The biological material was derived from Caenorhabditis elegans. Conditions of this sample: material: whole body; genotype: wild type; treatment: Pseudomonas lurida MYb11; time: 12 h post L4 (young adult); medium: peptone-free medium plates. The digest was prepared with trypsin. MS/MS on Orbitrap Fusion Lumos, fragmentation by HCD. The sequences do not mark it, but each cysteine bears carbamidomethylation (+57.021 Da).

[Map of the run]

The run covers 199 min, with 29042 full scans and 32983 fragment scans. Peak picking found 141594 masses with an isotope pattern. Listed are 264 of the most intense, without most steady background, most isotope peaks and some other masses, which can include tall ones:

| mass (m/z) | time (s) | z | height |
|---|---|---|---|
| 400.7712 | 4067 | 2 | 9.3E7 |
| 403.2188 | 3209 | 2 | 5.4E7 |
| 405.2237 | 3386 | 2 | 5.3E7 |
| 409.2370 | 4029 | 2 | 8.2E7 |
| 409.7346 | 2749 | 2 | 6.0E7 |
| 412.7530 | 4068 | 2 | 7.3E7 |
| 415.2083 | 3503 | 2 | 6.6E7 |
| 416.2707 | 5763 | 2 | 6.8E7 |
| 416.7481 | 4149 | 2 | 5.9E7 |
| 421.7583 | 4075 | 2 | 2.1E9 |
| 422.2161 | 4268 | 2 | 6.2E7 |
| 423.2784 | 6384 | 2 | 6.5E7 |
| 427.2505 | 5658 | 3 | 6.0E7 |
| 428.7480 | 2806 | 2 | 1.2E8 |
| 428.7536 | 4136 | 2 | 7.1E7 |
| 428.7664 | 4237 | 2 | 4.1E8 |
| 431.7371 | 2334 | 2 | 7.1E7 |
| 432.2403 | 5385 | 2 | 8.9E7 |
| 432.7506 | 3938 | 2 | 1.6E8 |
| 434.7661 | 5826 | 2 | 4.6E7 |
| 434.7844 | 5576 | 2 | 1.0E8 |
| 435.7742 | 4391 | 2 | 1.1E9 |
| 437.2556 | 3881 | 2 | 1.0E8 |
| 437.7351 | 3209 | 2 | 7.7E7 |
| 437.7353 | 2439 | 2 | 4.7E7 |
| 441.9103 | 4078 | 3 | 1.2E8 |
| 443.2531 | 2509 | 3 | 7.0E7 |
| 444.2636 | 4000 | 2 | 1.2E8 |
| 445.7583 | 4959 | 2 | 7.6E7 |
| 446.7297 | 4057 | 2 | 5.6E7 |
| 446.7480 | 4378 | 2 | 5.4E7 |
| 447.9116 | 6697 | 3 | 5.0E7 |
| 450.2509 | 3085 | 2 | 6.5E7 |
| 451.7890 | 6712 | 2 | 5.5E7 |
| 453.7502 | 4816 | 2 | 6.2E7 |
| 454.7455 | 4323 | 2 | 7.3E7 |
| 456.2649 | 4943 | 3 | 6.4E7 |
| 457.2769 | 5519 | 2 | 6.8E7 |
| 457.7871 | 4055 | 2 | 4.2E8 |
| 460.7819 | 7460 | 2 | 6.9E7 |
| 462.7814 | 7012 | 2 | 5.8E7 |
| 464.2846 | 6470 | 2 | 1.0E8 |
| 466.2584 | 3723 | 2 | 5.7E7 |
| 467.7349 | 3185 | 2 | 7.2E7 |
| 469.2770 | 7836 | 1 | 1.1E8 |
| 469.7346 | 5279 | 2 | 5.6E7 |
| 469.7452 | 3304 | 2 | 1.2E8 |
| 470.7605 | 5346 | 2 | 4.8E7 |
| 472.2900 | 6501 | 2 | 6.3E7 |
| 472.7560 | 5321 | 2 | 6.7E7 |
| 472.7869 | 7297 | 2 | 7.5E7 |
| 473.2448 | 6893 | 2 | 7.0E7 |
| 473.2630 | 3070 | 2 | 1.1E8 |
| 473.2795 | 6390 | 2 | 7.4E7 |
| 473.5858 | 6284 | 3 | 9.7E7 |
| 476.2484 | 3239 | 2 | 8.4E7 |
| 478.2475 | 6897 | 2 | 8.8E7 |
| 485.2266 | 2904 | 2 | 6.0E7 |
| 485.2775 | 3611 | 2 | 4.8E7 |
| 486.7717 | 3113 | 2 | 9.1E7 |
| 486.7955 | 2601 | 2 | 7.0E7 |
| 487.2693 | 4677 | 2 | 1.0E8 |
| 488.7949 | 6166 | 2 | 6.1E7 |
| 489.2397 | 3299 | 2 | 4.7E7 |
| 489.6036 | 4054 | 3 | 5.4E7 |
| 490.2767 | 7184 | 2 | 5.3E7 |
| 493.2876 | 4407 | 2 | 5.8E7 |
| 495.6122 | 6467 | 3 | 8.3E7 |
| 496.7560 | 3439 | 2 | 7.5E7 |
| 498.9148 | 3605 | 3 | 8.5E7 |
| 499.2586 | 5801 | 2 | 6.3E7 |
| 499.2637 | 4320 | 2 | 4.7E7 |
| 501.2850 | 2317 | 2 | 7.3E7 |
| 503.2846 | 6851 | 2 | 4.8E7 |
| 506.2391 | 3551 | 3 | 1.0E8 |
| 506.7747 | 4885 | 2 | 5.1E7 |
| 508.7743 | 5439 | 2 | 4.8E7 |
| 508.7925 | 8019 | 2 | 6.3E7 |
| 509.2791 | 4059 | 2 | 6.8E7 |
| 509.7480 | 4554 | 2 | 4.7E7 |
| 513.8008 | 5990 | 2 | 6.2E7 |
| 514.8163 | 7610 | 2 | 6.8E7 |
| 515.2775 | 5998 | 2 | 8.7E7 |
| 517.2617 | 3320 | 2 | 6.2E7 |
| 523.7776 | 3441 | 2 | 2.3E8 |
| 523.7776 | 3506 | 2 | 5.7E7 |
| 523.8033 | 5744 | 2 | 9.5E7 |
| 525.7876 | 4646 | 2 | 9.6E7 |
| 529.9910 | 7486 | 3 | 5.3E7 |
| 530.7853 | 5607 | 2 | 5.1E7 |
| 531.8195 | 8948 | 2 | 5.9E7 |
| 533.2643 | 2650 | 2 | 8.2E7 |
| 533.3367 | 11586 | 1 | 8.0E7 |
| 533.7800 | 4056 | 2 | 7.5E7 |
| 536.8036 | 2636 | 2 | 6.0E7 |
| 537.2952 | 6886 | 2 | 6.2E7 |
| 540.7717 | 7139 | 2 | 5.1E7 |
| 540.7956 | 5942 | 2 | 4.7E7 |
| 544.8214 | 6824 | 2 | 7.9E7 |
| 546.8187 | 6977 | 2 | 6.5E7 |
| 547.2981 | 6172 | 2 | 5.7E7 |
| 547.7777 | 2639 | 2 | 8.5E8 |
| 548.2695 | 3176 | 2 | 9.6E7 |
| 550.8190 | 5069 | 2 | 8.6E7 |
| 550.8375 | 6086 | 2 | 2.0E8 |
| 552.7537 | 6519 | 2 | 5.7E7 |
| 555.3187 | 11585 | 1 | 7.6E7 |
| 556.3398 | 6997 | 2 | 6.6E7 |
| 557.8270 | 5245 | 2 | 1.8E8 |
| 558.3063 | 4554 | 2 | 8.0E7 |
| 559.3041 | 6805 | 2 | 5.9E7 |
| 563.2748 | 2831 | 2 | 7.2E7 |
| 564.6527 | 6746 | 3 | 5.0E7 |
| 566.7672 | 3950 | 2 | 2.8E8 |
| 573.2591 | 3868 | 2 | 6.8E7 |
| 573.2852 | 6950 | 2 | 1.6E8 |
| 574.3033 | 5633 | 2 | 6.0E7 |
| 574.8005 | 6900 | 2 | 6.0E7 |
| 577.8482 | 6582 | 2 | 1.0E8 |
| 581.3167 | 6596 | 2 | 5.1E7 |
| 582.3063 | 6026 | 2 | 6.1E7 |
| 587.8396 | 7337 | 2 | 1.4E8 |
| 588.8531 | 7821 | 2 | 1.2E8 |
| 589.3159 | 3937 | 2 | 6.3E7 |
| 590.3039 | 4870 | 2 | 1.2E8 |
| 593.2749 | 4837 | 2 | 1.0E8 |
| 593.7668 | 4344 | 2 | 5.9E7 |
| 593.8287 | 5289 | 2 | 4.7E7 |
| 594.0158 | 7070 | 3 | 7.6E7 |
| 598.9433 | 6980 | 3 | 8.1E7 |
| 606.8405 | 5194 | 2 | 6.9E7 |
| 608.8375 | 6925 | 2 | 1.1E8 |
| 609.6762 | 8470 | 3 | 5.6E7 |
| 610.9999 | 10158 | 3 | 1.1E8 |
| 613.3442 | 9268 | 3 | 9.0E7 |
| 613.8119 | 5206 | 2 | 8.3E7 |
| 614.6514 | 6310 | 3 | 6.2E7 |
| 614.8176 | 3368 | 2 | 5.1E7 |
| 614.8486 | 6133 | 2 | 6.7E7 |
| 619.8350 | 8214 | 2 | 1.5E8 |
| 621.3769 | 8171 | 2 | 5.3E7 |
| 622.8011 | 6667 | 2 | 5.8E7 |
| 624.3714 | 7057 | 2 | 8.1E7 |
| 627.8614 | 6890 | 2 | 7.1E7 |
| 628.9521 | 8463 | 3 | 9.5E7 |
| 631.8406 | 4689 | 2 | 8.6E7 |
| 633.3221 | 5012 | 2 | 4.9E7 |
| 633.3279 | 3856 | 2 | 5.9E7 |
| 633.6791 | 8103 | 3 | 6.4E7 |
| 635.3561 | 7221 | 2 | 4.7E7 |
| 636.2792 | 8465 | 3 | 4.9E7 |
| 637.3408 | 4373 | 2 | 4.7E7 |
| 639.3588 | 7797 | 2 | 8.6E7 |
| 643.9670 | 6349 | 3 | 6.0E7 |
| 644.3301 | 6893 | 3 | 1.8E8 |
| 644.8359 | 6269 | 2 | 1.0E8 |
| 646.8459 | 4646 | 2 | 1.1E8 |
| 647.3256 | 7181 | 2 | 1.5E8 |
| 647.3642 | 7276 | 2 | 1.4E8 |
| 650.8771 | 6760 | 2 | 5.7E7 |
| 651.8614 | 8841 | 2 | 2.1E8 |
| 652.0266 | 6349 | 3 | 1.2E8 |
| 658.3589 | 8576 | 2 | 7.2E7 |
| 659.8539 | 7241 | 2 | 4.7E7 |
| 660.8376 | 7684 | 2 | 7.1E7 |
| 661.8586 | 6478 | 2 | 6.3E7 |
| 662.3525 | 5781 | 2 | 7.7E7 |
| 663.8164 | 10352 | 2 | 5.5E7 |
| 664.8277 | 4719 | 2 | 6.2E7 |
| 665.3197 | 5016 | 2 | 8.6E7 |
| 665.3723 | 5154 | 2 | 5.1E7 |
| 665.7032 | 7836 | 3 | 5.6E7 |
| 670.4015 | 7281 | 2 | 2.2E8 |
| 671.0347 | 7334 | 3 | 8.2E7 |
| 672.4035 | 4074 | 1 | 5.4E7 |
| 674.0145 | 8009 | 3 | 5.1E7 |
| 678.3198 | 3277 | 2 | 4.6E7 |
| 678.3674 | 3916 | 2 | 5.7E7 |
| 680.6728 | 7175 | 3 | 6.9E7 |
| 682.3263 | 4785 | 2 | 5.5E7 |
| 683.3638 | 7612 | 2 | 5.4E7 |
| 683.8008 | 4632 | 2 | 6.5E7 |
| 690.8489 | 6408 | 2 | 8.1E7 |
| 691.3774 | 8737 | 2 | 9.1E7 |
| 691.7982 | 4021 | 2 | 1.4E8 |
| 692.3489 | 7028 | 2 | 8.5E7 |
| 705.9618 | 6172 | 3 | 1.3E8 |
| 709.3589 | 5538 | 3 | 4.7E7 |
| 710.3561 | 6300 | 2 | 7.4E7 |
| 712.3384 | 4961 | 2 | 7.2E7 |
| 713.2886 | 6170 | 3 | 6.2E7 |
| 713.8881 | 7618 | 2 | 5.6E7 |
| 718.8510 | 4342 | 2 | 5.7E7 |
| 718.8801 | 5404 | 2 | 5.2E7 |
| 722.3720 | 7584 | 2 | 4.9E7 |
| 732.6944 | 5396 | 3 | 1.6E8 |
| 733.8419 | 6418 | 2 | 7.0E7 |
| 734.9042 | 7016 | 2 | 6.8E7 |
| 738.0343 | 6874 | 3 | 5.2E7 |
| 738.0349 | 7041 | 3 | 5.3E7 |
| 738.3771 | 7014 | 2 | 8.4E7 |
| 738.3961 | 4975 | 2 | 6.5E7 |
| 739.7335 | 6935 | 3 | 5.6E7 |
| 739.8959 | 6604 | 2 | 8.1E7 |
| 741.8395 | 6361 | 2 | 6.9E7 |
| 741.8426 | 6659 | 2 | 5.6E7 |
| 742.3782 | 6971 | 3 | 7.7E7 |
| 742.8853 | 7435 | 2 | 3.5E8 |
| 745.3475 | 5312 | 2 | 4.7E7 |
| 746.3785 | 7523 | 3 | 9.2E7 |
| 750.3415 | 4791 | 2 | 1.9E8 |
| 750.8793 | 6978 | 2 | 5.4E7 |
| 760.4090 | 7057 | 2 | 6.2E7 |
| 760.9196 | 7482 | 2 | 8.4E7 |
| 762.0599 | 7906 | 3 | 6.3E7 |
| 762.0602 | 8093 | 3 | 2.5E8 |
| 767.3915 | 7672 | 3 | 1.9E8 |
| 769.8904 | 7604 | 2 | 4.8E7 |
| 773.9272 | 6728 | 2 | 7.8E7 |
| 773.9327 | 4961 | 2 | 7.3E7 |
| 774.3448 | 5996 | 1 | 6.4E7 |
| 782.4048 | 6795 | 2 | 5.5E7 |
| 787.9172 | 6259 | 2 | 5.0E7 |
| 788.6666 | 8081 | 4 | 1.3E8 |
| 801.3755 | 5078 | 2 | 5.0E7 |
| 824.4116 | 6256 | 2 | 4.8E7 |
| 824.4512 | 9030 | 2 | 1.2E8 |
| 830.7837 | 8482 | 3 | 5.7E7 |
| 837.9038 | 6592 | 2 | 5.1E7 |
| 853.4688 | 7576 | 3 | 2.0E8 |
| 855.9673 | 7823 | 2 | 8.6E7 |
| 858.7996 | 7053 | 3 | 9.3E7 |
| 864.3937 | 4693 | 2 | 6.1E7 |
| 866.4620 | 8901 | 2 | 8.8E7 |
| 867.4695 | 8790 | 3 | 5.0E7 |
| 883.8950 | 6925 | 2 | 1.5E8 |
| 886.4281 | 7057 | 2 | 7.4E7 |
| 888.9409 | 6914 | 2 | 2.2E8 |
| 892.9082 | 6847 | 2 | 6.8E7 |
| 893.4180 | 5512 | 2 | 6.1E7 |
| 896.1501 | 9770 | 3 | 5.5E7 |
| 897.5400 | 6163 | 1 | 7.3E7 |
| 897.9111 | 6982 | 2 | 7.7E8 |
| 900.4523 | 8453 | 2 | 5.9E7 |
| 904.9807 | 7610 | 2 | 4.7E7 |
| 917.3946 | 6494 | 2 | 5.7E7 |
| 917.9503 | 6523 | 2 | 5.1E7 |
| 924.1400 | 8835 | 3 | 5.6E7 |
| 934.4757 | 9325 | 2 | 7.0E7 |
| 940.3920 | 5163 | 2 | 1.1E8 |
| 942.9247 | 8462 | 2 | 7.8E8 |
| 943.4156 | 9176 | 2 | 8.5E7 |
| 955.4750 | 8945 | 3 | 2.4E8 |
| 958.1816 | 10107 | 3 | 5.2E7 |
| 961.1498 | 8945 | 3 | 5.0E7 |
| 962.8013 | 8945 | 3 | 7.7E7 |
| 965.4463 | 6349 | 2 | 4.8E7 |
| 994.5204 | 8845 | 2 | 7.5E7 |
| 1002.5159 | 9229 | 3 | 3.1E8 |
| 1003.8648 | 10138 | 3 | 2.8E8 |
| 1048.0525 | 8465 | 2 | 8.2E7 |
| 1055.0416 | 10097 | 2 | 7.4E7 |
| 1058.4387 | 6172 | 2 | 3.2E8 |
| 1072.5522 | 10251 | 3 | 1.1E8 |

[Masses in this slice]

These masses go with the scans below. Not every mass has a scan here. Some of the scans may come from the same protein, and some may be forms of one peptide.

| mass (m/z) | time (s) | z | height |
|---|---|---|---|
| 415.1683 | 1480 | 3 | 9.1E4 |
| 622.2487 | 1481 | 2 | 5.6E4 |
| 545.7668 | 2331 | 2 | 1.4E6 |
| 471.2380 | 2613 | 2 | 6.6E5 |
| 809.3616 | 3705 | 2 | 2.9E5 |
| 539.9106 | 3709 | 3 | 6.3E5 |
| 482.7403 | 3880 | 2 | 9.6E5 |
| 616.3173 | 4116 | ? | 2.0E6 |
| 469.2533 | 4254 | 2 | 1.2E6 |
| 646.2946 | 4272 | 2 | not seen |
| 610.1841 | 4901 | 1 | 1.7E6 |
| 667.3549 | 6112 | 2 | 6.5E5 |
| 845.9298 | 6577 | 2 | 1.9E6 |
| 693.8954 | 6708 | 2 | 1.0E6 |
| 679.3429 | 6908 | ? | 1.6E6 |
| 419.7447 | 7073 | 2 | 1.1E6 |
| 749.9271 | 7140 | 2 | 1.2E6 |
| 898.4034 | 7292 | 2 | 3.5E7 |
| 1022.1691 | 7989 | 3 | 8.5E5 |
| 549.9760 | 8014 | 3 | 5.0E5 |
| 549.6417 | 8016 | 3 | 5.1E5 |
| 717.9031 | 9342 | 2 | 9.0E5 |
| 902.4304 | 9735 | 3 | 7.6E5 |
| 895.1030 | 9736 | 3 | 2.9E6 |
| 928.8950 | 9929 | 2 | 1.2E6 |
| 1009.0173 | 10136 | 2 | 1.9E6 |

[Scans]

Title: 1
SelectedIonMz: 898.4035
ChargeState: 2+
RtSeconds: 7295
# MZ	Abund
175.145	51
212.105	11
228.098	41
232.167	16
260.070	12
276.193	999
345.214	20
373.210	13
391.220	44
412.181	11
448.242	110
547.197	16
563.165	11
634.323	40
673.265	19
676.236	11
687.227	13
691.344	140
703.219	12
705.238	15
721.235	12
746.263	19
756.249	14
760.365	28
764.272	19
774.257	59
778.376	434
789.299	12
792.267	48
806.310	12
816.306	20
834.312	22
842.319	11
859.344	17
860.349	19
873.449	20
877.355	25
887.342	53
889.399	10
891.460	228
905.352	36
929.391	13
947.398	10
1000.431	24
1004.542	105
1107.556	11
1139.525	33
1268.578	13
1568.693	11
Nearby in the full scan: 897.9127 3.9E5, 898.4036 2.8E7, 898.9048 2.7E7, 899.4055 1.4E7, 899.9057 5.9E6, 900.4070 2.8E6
Fragment assignments: none
Top hit: unknown

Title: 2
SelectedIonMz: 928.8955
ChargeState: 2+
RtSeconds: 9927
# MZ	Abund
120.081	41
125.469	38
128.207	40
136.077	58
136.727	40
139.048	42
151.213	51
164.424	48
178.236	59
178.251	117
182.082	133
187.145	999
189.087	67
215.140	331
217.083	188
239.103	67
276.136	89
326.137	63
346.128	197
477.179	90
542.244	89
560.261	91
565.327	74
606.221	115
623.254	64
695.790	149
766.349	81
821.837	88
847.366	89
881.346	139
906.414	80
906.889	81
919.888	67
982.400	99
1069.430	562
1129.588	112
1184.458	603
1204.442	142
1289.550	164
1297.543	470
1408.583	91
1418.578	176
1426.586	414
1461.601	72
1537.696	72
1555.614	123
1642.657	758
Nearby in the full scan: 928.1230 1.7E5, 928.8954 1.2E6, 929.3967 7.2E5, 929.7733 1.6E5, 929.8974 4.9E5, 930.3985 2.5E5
Fragment assignments: none
Top hit: unknown

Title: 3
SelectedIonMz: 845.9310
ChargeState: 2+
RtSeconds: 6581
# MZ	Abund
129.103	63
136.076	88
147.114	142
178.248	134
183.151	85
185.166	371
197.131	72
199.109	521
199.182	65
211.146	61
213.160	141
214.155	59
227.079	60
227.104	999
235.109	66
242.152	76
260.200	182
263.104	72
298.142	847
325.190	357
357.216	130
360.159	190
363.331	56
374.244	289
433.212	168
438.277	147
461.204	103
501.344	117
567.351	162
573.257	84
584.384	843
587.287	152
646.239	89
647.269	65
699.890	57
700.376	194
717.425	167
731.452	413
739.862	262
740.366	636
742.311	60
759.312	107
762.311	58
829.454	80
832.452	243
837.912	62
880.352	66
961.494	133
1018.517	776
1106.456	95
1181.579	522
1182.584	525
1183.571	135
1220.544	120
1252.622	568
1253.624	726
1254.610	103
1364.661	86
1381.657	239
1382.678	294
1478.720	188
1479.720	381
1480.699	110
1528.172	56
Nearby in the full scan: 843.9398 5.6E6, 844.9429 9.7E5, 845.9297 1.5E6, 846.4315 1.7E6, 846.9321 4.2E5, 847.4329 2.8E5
Fragment assignments:
y1+	147.114
y2+	260.200
y4+	501.344
y6+	717.425
y7+	832.452
y8+	961.494
y9+	1018.517
y10+	1181.579
y11+	1252.622
y12+	1381.657
y13+	1478.720
y13++	739.862
b2+	213.160
y1-H2O+	129.103
a2+	185.166
PEA internal	298.142
PEAYGE internal	647.269
imm. Y	136.076
y10+ M+1	1182.584
y11+ M+1	1253.624
Top hit: LVPEAYGEDSEQLLK [99%]
From: Cysteine--tRNA ligase, cytoplasmic (cars-1, O76618)

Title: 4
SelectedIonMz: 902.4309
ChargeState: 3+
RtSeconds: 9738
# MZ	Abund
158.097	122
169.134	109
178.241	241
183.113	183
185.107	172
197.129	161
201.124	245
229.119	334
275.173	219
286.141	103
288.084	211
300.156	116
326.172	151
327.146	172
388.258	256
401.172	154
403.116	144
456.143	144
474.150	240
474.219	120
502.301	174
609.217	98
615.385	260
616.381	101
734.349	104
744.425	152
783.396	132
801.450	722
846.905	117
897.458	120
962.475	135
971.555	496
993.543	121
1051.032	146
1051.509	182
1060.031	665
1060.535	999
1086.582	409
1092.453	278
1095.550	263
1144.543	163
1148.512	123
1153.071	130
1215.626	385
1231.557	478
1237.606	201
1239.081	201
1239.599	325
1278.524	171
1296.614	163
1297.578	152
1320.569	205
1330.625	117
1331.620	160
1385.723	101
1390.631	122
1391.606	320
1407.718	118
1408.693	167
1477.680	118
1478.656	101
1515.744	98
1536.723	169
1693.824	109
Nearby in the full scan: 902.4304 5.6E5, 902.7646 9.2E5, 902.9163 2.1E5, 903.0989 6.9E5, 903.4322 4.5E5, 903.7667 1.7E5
Fragment assignments:
y3+	275.173
y4+	388.258
y5+	502.301
y6+	615.385
y7+	744.425
y8+	801.450
y10+	971.555
y11+	1086.582
y12+	1215.626
y14+	1385.723
y18++	897.458
y21++	1060.031
y22++	1095.550
y23++	1153.071
y25++	1239.081
y26++	1296.614
b2+	229.119
b3+	286.141
b4+	401.172
b13+	1320.569
b14+	1391.606
y21-H2O++	1051.032
y21-NH3++	1051.509
y23-NH3++	1144.543
a2+	201.124
PV-CO internal	169.134
PV internal	197.129
DGD internal	288.084
AVE internal	300.156
PVE internal	326.172
y21++ M+1	1060.535
Top hit: IDGDDAPVETGVEAVEDGLGELNLGAK plus a sodium ion in place of a proton (+21.982 Da), site not determined [90%]
From: Eukaryotic translation initiation factor 2 subunit 2 (eif-2beta, Q21230)

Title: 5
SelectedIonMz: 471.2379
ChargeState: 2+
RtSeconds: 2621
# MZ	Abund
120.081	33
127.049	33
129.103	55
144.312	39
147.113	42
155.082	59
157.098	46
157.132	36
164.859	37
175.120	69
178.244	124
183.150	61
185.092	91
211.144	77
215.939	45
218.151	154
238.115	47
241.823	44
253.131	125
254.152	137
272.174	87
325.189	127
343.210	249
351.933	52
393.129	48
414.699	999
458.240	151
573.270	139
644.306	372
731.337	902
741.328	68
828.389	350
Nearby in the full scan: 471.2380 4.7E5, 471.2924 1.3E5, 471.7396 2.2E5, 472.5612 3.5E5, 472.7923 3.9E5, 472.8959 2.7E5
Fragment assignments:
y1+	175.120
y2+	272.174
y3+	343.210
y4+	458.240
y5+	573.270
y6+	644.306
y7+	731.337
y8+	828.389
y8++	414.699
b2+	211.144
a2+	183.150
PS-CO internal	157.098
PS internal	185.092
Top hit: IPSADDAPR [99%]
From: xanthine dehydrogenase (xdh-1, O17892)

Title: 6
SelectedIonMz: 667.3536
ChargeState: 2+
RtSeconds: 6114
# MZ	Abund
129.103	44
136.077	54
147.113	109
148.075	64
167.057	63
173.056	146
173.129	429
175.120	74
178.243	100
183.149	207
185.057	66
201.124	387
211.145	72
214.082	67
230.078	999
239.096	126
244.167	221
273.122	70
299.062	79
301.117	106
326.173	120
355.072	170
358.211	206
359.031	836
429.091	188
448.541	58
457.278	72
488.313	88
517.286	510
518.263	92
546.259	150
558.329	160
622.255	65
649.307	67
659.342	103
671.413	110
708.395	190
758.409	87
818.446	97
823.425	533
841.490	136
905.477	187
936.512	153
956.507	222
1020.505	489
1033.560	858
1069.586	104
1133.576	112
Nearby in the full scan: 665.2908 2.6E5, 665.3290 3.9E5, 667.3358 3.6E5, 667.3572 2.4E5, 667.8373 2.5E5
Fragment assignments:
y1+	147.113
y2+	244.167
y3+	358.211
y4+	457.278
y5+	558.329
y6+	671.413
y7+	818.446
y8+	905.477
y9+	1020.505
b2+	201.124
y1-H2O+	129.103
y9-CH4SO+	956.507
y10-CH4SO+	1069.586
a2+	173.129
Top hit: SLIDSM[+15.9949]LTVNPK [99%]
From: Calcium/calmodulin-dependent protein kinase type II (unc-43, O62305)
Probably mixed in: DGGAPIDGYIVEK (2+), giving b2+ 173.056, b3+ 230.078, b4+ 301.117, y4+ 488.313, y6+ 708.395, y7+ 823.425, y8+ 936.512, y9+ 1033.560

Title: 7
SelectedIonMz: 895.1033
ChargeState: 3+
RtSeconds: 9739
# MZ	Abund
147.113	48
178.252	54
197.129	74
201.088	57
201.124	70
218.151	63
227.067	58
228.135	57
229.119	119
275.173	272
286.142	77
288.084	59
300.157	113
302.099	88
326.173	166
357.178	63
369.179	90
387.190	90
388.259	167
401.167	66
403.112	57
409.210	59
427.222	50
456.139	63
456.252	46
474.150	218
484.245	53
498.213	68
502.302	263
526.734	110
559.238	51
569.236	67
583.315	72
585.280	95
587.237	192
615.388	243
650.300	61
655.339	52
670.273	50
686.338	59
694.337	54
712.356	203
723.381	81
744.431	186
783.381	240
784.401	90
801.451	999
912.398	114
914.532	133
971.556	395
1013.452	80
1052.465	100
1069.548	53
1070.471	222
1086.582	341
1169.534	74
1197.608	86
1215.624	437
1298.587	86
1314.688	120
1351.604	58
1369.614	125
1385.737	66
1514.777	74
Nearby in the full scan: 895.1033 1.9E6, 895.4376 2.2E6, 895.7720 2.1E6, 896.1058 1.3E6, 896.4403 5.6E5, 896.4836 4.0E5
Compared with scan 4, the neutral mass is about 21.98 Da lighter. Recurring here: that scan's y5+, y6+, y7+, y8+, y10+, y11+, y12+ and y14+. Shifted by that mass: scan 4's b13+ to 1298.587, b14+ to 1369.614.
Fragment assignments:
y1+	147.113
y2+	218.151
y3+	275.173
y4+	388.259
y5+	502.302
y6+	615.388
y7+	744.431
y8+	801.451
y9+	914.532
y10+	971.556
y11+	1086.582
y12+	1215.624
y13+	1314.688
y14+	1385.737
y15+	1514.777
b2+	229.119
b3+	286.142
b4+	401.167
b6+	587.237
b9+	912.398
b10+	1013.452
b11+	1070.471
b12+	1169.534
b13+	1298.587
b14+	1369.614
y11-NH3+	1069.548
y12-H2O+	1197.608
b11-H2O+	1052.465
b14-H2O+	1351.604
a2+	201.124
a6+	559.238
PV internal	197.129
EA internal	201.088
LN internal	228.135
DGD internal	288.084
VEA internal	300.157
DDA internal	302.099
PVE internal	326.173
ELN internal	357.178
VETG internal	387.190
DGDD internal	403.112
PVET internal	427.222
PVETG internal	484.245
PVETGV internal	583.315
Top hit: IDGDDAPVETGVEAVEDGLGELNLGAK [99%]
From: Eukaryotic translation initiation factor 2 subunit 2 (eif-2beta, Q21230)

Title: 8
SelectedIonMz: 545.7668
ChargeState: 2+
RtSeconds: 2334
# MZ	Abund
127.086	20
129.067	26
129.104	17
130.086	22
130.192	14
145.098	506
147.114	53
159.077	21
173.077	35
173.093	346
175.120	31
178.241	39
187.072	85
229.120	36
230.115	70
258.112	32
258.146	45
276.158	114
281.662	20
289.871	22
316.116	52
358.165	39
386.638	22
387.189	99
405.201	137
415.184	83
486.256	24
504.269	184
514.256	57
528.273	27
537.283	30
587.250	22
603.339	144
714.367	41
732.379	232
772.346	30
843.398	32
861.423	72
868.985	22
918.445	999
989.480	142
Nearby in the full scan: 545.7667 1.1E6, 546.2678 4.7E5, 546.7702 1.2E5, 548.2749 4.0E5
Fragment assignments:
y1+	147.114
y2+	276.158
y3+	405.201
y4+	504.269
y5+	603.339
y6+	732.379
y7+	861.423
y8+	918.445
y9+	989.480
b2+	173.093
b3+	230.115
y1-H2O+	129.104
y1-NH3+	130.086
y2-H2O+	258.146
y3-H2O+	387.189
y4-H2O+	486.256
y6-H2O+	714.367
a2+	145.098
AG internal	129.067
GE-CO internal	159.077
GE internal	187.072
EV internal	229.120
AGE internal	258.112
GEE internal	316.116
EEV internal	358.165
GEEV internal	415.184
Top hit: TAGEEVVEEK [99%]
From: Eukaryotic translation initiation factor 2 subunit 2 (eif-2beta, Q21230)

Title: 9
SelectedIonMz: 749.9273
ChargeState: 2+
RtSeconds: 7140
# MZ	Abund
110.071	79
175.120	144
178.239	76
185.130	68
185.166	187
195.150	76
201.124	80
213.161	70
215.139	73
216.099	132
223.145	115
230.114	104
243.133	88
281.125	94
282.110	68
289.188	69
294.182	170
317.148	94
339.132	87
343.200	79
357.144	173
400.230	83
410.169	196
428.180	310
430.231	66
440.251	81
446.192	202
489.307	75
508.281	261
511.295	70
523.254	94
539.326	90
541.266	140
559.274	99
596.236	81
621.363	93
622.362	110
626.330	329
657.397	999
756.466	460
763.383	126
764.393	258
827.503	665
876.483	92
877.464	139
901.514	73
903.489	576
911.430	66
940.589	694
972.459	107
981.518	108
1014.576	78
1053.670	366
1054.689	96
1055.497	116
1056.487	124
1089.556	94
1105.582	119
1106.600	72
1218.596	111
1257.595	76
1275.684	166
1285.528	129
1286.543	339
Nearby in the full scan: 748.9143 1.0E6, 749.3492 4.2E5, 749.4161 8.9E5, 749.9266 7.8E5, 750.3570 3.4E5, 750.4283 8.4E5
Fragment assignments:
y3+	289.188
y5+	489.307
y7+	657.397
y8+	756.466
y9+	827.503
y10+	940.589
y11+	1053.670
b5+	446.192
b6+	559.274
y2-NH3+	201.124
b4-H2O+	357.144
b5-H2O+	428.180
b6-H2O+	541.266
AI internal	185.130
TGA internal	230.114
STGA internal	317.148
TGAI internal	343.200
PASLA internal	440.251
Top hit: ESTGAILAVPASLAAK [90%]
From: xanthine dehydrogenase (xdh-1, O17892)

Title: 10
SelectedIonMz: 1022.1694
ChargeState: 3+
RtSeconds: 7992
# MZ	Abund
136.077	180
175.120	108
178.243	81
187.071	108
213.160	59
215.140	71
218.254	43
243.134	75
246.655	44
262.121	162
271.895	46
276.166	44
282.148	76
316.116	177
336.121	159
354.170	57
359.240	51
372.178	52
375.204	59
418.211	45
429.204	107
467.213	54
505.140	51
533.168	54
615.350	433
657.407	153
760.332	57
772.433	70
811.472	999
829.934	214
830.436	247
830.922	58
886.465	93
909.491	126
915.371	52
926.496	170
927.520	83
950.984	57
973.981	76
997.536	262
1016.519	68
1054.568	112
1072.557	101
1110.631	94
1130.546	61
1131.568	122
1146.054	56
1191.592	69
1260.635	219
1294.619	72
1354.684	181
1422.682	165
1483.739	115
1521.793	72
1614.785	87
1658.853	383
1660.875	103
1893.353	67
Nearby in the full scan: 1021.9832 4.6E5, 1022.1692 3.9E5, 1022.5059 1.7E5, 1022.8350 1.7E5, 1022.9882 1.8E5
Fragment assignments:
y1+	175.120
y3+	359.240
y6+	657.407
y7+	772.433
y8+	909.491
y9+	1072.557
y11+	1260.635
y15+	1658.853
y15++	829.934
y16++	886.465
y17++	950.984
b3+	336.121
y21-H2O++	1191.592
EEL-H2O internal	354.170
EEL internal	372.178
imm. Y	136.077
y15++ M+1	830.436
Top hit: GDYLSQQEELELPTTVSTYHDGIQALR as its M+1 isotope [90%]
From: Myosin IA (hum-5, G5ECZ0)

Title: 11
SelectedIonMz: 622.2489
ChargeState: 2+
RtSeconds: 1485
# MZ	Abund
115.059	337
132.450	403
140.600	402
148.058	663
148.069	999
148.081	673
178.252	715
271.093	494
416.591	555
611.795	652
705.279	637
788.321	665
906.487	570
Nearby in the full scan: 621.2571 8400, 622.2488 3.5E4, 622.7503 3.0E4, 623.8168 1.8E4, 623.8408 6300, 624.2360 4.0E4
Fragment assignments:
y5+	705.279
y6-CH4SO+	788.321
Top hit: EYVM[+15.9949]CHTCK [60%]
From: Eukaryotic translation initiation factor 2 subunit 2 (eif-2beta, Q21230), if the peptide is right

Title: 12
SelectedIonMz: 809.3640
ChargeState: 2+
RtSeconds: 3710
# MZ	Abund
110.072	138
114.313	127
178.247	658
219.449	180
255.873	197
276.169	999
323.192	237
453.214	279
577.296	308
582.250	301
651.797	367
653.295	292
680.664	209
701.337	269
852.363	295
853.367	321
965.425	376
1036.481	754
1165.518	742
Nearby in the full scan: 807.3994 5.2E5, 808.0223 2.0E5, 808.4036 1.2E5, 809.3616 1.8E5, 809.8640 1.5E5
Fragment assignments:
y2+	276.169
y5+	577.296
y7+	852.363
y8+	965.425
y9+	1036.481
y10+	1165.518
y11++	651.797
y12++	701.337
b4+	453.214
b5+	582.250
b6+	653.295
imm. H	110.072
y7+ M+1	853.367
Top hit: SEVHEALCDSVDTR [99%]
From: Cysteine--tRNA ligase, cytoplasmic (cars-1, O76618)

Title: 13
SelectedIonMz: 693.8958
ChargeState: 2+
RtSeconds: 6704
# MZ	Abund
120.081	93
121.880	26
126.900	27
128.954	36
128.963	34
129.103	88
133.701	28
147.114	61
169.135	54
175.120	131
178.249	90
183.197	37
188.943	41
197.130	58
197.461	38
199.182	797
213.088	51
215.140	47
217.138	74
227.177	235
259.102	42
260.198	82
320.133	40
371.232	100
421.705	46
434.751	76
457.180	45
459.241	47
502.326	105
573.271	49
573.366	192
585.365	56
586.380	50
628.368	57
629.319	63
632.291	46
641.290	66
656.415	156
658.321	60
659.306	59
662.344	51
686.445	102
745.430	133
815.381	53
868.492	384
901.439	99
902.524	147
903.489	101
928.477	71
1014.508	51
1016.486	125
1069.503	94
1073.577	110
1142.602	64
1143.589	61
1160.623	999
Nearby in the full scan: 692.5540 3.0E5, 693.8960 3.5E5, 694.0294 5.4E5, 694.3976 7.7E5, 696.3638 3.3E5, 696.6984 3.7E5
Fragment assignments:
y1+	147.114
y2+	260.198
y4+	502.326
y5+	573.366
y6+	686.445
y8+	902.524
y10+	1073.577
y11+	1160.623
b2+	227.177
b4+	371.232
y1-H2O+	129.103
y11-H2O+	1142.602
y11-NH3+	1143.589
a2+	199.182
Top hit: LISGNSELAIELK [99%]
From: xanthine dehydrogenase (xdh-1, O17892)

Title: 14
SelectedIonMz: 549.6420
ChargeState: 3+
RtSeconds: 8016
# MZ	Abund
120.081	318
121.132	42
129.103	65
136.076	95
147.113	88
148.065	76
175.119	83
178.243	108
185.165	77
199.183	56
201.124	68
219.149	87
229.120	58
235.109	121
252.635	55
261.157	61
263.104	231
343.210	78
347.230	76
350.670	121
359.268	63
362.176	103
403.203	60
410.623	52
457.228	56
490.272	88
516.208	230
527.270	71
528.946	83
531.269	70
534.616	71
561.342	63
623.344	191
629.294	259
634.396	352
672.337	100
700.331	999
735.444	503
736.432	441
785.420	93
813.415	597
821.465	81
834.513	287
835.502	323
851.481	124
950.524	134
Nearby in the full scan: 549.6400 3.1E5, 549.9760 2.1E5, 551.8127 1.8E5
Fragment assignments:
y1+	147.113
y3+	359.268
y6+	634.396
y7+	735.444
y8+	834.513
b4+	516.208
b5+	629.294
b6+	700.331
b6++	350.670
b7+	813.415
y1-H2O+	129.103
b10-NH3++	527.270
a6+	672.337
a7+	785.420
VT internal	201.124
DI internal	229.120
imm. F	120.081
Top hit: REDDIAIVTGAFLVK [99%]
From: xanthine dehydrogenase (xdh-1, O17892)

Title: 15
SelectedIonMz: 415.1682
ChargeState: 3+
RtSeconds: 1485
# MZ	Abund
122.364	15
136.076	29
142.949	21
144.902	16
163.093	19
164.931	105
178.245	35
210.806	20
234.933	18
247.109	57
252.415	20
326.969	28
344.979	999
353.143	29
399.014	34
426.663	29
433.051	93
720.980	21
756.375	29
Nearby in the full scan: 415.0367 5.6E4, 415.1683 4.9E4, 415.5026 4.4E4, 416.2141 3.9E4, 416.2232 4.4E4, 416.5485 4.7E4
Fragment assignments:
y5++	353.143
y6++	426.663
imm. Y	136.076
Top hit: EYVM[+15.9949]CHTCK [90%]
From: Eukaryotic translation initiation factor 2 subunit 2 (eif-2beta, Q21230)

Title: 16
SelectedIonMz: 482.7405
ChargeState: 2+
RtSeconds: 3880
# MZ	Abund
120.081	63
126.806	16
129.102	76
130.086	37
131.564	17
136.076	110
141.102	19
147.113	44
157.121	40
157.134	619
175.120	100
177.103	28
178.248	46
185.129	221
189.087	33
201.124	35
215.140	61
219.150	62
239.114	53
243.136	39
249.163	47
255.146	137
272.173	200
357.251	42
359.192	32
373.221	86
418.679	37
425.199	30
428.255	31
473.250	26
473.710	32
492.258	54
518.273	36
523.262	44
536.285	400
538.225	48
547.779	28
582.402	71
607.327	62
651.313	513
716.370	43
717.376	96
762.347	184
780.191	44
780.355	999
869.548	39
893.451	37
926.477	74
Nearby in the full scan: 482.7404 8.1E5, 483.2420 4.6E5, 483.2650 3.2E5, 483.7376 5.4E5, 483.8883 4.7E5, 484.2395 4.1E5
Fragment assignments:
y1+	175.120
y2+	272.173
y3+	373.221
y4+	536.285
y5+	651.313
y6+	780.355
b2+	185.129
y2-NH3+	255.146
y4-H2O+	518.273
y6-H2O+	762.347
a2+	157.134
LE-CO internal	215.140
LE internal	243.136
imm. Y	136.076
Top hit: ALEDYTPR [99%]
From: Cysteine--tRNA ligase, cytoplasmic (cars-1, O76618)

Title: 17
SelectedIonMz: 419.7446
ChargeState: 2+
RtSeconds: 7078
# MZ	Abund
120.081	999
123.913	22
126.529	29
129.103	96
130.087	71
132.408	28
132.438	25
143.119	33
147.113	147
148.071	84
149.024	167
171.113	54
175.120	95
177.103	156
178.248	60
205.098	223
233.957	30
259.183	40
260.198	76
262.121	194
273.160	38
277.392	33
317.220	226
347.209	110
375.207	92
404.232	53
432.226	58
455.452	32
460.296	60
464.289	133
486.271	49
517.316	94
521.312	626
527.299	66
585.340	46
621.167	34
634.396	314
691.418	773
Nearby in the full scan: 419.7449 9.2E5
Fragment assignments:
y1+	147.113
y2+	260.198
y3+	317.220
y4+	464.289
y5+	521.312
y6+	634.396
y7+	691.418
b2+	205.098
b4+	375.207
y1-H2O+	129.103
y1-NH3+	130.087
a2+	177.103
a4+	347.209
GI-CO internal	143.119
GI internal	171.113
GFG internal	262.121
imm. F	120.081
Top hit: FGIGFGLK [99%]
From: xanthine dehydrogenase (xdh-1, O17892)

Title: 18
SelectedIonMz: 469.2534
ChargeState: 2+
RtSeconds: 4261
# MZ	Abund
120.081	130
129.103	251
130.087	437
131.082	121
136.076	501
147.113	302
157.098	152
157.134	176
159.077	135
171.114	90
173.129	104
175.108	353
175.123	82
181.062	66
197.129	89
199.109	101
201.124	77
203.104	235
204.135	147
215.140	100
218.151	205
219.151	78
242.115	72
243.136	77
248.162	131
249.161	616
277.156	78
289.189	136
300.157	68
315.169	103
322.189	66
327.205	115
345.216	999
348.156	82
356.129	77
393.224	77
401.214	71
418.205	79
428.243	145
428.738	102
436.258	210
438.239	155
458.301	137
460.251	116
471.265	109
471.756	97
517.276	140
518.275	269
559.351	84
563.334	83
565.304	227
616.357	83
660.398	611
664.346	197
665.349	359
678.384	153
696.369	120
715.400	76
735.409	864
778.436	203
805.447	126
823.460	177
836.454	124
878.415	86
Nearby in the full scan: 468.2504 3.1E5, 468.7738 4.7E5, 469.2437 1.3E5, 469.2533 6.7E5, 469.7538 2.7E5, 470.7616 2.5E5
Fragment assignments:
y1+	147.113
y2+	218.151
y3+	289.189
y4+	436.258
y5+	565.304
y6+	678.384
y7+	735.409
y8+	836.454
b2+	203.104
y1-H2O+	129.103
y1-NH3+	130.087
y2-NH3+	201.124
b3-H2O+	242.115
a2+	175.108
precursor-H2O++	460.251
GLE internal	300.157
EFA internal	348.156
imm. F	120.081
Top hit: TTGLEFAAK [99%]
From: Calcium/calmodulin-dependent protein kinase type II (unc-43, O62305)

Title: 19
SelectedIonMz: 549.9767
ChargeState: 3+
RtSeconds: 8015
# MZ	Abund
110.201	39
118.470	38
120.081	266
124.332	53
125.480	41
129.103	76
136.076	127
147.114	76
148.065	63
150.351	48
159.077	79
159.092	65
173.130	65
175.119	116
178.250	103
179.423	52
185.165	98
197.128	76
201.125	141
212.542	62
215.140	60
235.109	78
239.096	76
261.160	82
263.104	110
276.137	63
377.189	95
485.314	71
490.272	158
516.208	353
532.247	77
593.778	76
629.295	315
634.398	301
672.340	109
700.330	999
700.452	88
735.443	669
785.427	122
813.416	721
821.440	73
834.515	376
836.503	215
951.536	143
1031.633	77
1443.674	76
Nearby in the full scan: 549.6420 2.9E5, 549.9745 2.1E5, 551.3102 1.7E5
Fragment assignments:
y1+	147.114
y6+	634.398
y7+	735.443
y8+	834.515
b4+	516.208
b5+	629.295
b6+	700.330
b7+	813.416
y1-H2O+	129.103
a6+	672.340
TG internal	159.077
VT-CO internal	173.130
VT internal	201.125
FL internal	261.160
GAF internal	276.137
imm. F	120.081
Top hit: REDDIAIVTGAFLVK as its M+1 isotope [99%]
From: xanthine dehydrogenase (xdh-1, O17892)

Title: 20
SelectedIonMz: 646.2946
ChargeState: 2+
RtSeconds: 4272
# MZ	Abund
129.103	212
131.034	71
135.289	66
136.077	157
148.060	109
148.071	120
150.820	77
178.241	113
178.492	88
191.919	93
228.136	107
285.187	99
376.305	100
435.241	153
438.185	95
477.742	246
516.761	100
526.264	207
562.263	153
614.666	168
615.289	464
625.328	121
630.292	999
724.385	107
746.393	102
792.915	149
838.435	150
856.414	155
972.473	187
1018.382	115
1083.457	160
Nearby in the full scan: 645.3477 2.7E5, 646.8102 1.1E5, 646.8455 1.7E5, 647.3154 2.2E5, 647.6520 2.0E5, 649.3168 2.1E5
Fragment assignments: none
Top hit: no confident match

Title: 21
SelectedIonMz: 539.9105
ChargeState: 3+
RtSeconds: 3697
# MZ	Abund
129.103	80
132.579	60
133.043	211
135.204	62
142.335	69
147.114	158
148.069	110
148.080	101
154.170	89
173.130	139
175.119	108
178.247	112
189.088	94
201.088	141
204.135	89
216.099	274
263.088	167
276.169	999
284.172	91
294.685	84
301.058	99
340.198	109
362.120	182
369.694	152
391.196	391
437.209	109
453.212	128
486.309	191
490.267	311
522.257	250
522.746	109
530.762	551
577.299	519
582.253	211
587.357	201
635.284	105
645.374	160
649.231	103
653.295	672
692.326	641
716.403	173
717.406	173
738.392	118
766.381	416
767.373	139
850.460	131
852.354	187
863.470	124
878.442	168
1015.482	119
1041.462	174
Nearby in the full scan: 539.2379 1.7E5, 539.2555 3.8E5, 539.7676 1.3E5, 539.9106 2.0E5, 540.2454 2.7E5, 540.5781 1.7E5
The same neutral mass as scan 12, in a different charge state and at about the same time. The peaks in common include that scan's b4+, b5+, b6+, y2+, y5+ and y7+.
Fragment assignments:
y1+	175.119
y2+	276.169
y3+	391.196
y4+	490.267
y5+	577.299
y6+	692.326
y7+	852.354
b4+	453.212
b5+	582.253
b6+	653.295
b7+	766.381
b6-H2O+	635.284
a2+	189.088
EA internal	201.088
imm. C(cam)	133.043
Top hit: SEVHEALCDSVDTR [99%]
From: Cysteine--tRNA ligase, cytoplasmic (cars-1, O76618)

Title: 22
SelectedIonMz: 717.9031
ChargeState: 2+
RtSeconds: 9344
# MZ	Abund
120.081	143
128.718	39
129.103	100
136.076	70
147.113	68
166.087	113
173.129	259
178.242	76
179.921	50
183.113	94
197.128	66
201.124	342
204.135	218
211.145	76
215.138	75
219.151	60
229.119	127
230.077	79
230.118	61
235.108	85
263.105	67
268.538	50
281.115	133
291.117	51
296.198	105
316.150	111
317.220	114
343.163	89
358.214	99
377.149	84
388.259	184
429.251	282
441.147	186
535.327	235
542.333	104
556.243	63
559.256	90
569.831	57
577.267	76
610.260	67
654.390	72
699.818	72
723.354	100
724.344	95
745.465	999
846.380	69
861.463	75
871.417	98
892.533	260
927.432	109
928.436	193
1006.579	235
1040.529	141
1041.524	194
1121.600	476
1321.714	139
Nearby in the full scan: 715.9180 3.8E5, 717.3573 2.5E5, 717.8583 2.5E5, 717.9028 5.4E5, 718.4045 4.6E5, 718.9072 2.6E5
Fragment assignments:
y1+	147.113
y2+	204.135
y3+	317.220
y4+	388.259
y5+	535.327
y7+	745.465
y8+	892.533
y9+	1006.579
y10+	1121.600
y12+	1321.714
b2+	201.124
y1-H2O+	129.103
b2-H2O+	183.113
b3-H2O+	296.198
a2+	173.129
PI internal	211.145
ID internal	229.119
DN internal	230.077
SID internal	316.150
IDN internal	343.163
FPI internal	358.214
DNF internal	377.149
PIFA internal	429.251
PIFAL internal	542.333
imm. F	120.081
Top hit: ISIDNFPIFALGK [99%]
From: Cysteine protease atg-4.1 (atg-4.1, K8ESC5)

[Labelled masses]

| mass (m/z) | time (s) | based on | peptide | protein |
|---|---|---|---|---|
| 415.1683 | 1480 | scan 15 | EYVM[+15.9949]CHTCK | eif-2beta |
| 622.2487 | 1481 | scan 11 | EYVM[+15.9949]CHTCK (uncertain) | eif-2beta, if the peptide is right |
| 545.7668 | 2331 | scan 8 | TAGEEVVEEK | eif-2beta |
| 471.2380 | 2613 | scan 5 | IPSADDAPR | xdh-1 |
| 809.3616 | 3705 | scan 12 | SEVHEALCDSVDTR | cars-1 |
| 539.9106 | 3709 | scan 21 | SEVHEALCDSVDTR | cars-1 |
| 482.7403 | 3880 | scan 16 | ALEDYTPR | cars-1 |
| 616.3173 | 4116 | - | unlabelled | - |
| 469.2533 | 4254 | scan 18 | TTGLEFAAK | unc-43 |
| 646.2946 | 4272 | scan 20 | unlabelled | - |
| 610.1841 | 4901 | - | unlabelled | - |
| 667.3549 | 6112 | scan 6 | SLIDSM[+15.9949]LTVNPK | unc-43 |
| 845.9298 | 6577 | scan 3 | LVPEAYGEDSEQLLK | cars-1 |
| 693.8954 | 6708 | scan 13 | LISGNSELAIELK | xdh-1 |
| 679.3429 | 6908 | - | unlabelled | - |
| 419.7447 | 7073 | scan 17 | FGIGFGLK | xdh-1 |
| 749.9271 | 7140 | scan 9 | ESTGAILAVPASLAAK | xdh-1 |
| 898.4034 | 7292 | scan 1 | unlabelled | - |
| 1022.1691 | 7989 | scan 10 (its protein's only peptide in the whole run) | GDYLSQQEELELPTTVSTYHDGIQALR as its M+1 isotope | hum-5 (rests on one peptide) |
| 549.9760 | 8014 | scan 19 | REDDIAIVTGAFLVK as its M+1 isotope | xdh-1 |
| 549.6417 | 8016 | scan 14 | REDDIAIVTGAFLVK | xdh-1 |
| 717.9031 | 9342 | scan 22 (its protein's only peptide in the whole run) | ISIDNFPIFALGK | atg-4.1 (rests on one peptide) |
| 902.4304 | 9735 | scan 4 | IDGDDAPVETGVEAVEDGLGELNLGAK and a sodium ion in place of a proton (+21.982 Da), position not fixed by the fragments | eif-2beta |
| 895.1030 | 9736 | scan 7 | IDGDDAPVETGVEAVEDGLGELNLGAK | eif-2beta |
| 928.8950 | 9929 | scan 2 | unlabelled | - |
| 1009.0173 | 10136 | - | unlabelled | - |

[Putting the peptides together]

- Scans 3, 12, 16 and 21: 3 peptides of Cysteine--tRNA ligase, cytoplasmic (cars-1, O76618). These scans cover residues 443-457, 582-589 and 663-676 of its 909 residues.
- Scans 4, 7, 8 and 15: 3 peptides of Eukaryotic translation initiation factor 2 subunit 2 (eif-2beta, Q21230). These scans cover residues 21-47, 55-64 and 189-197 of its 250 residues. Scan 11 may belong here too.
- Scans 5, 9, 13, 14, 17 and 19: 5 peptides of xanthine dehydrogenase (xdh-1, O17892). These scans cover residues 284-296, 455-469, 829-844, 1032-1039 and 1257-1265 of its 1358 residues.
- Scans 6 and 18: 2 peptides of Calcium/calmodulin-dependent protein kinase type II (unc-43, O62305). These scans cover residues 33-41 and 244-255 of its 720 residues.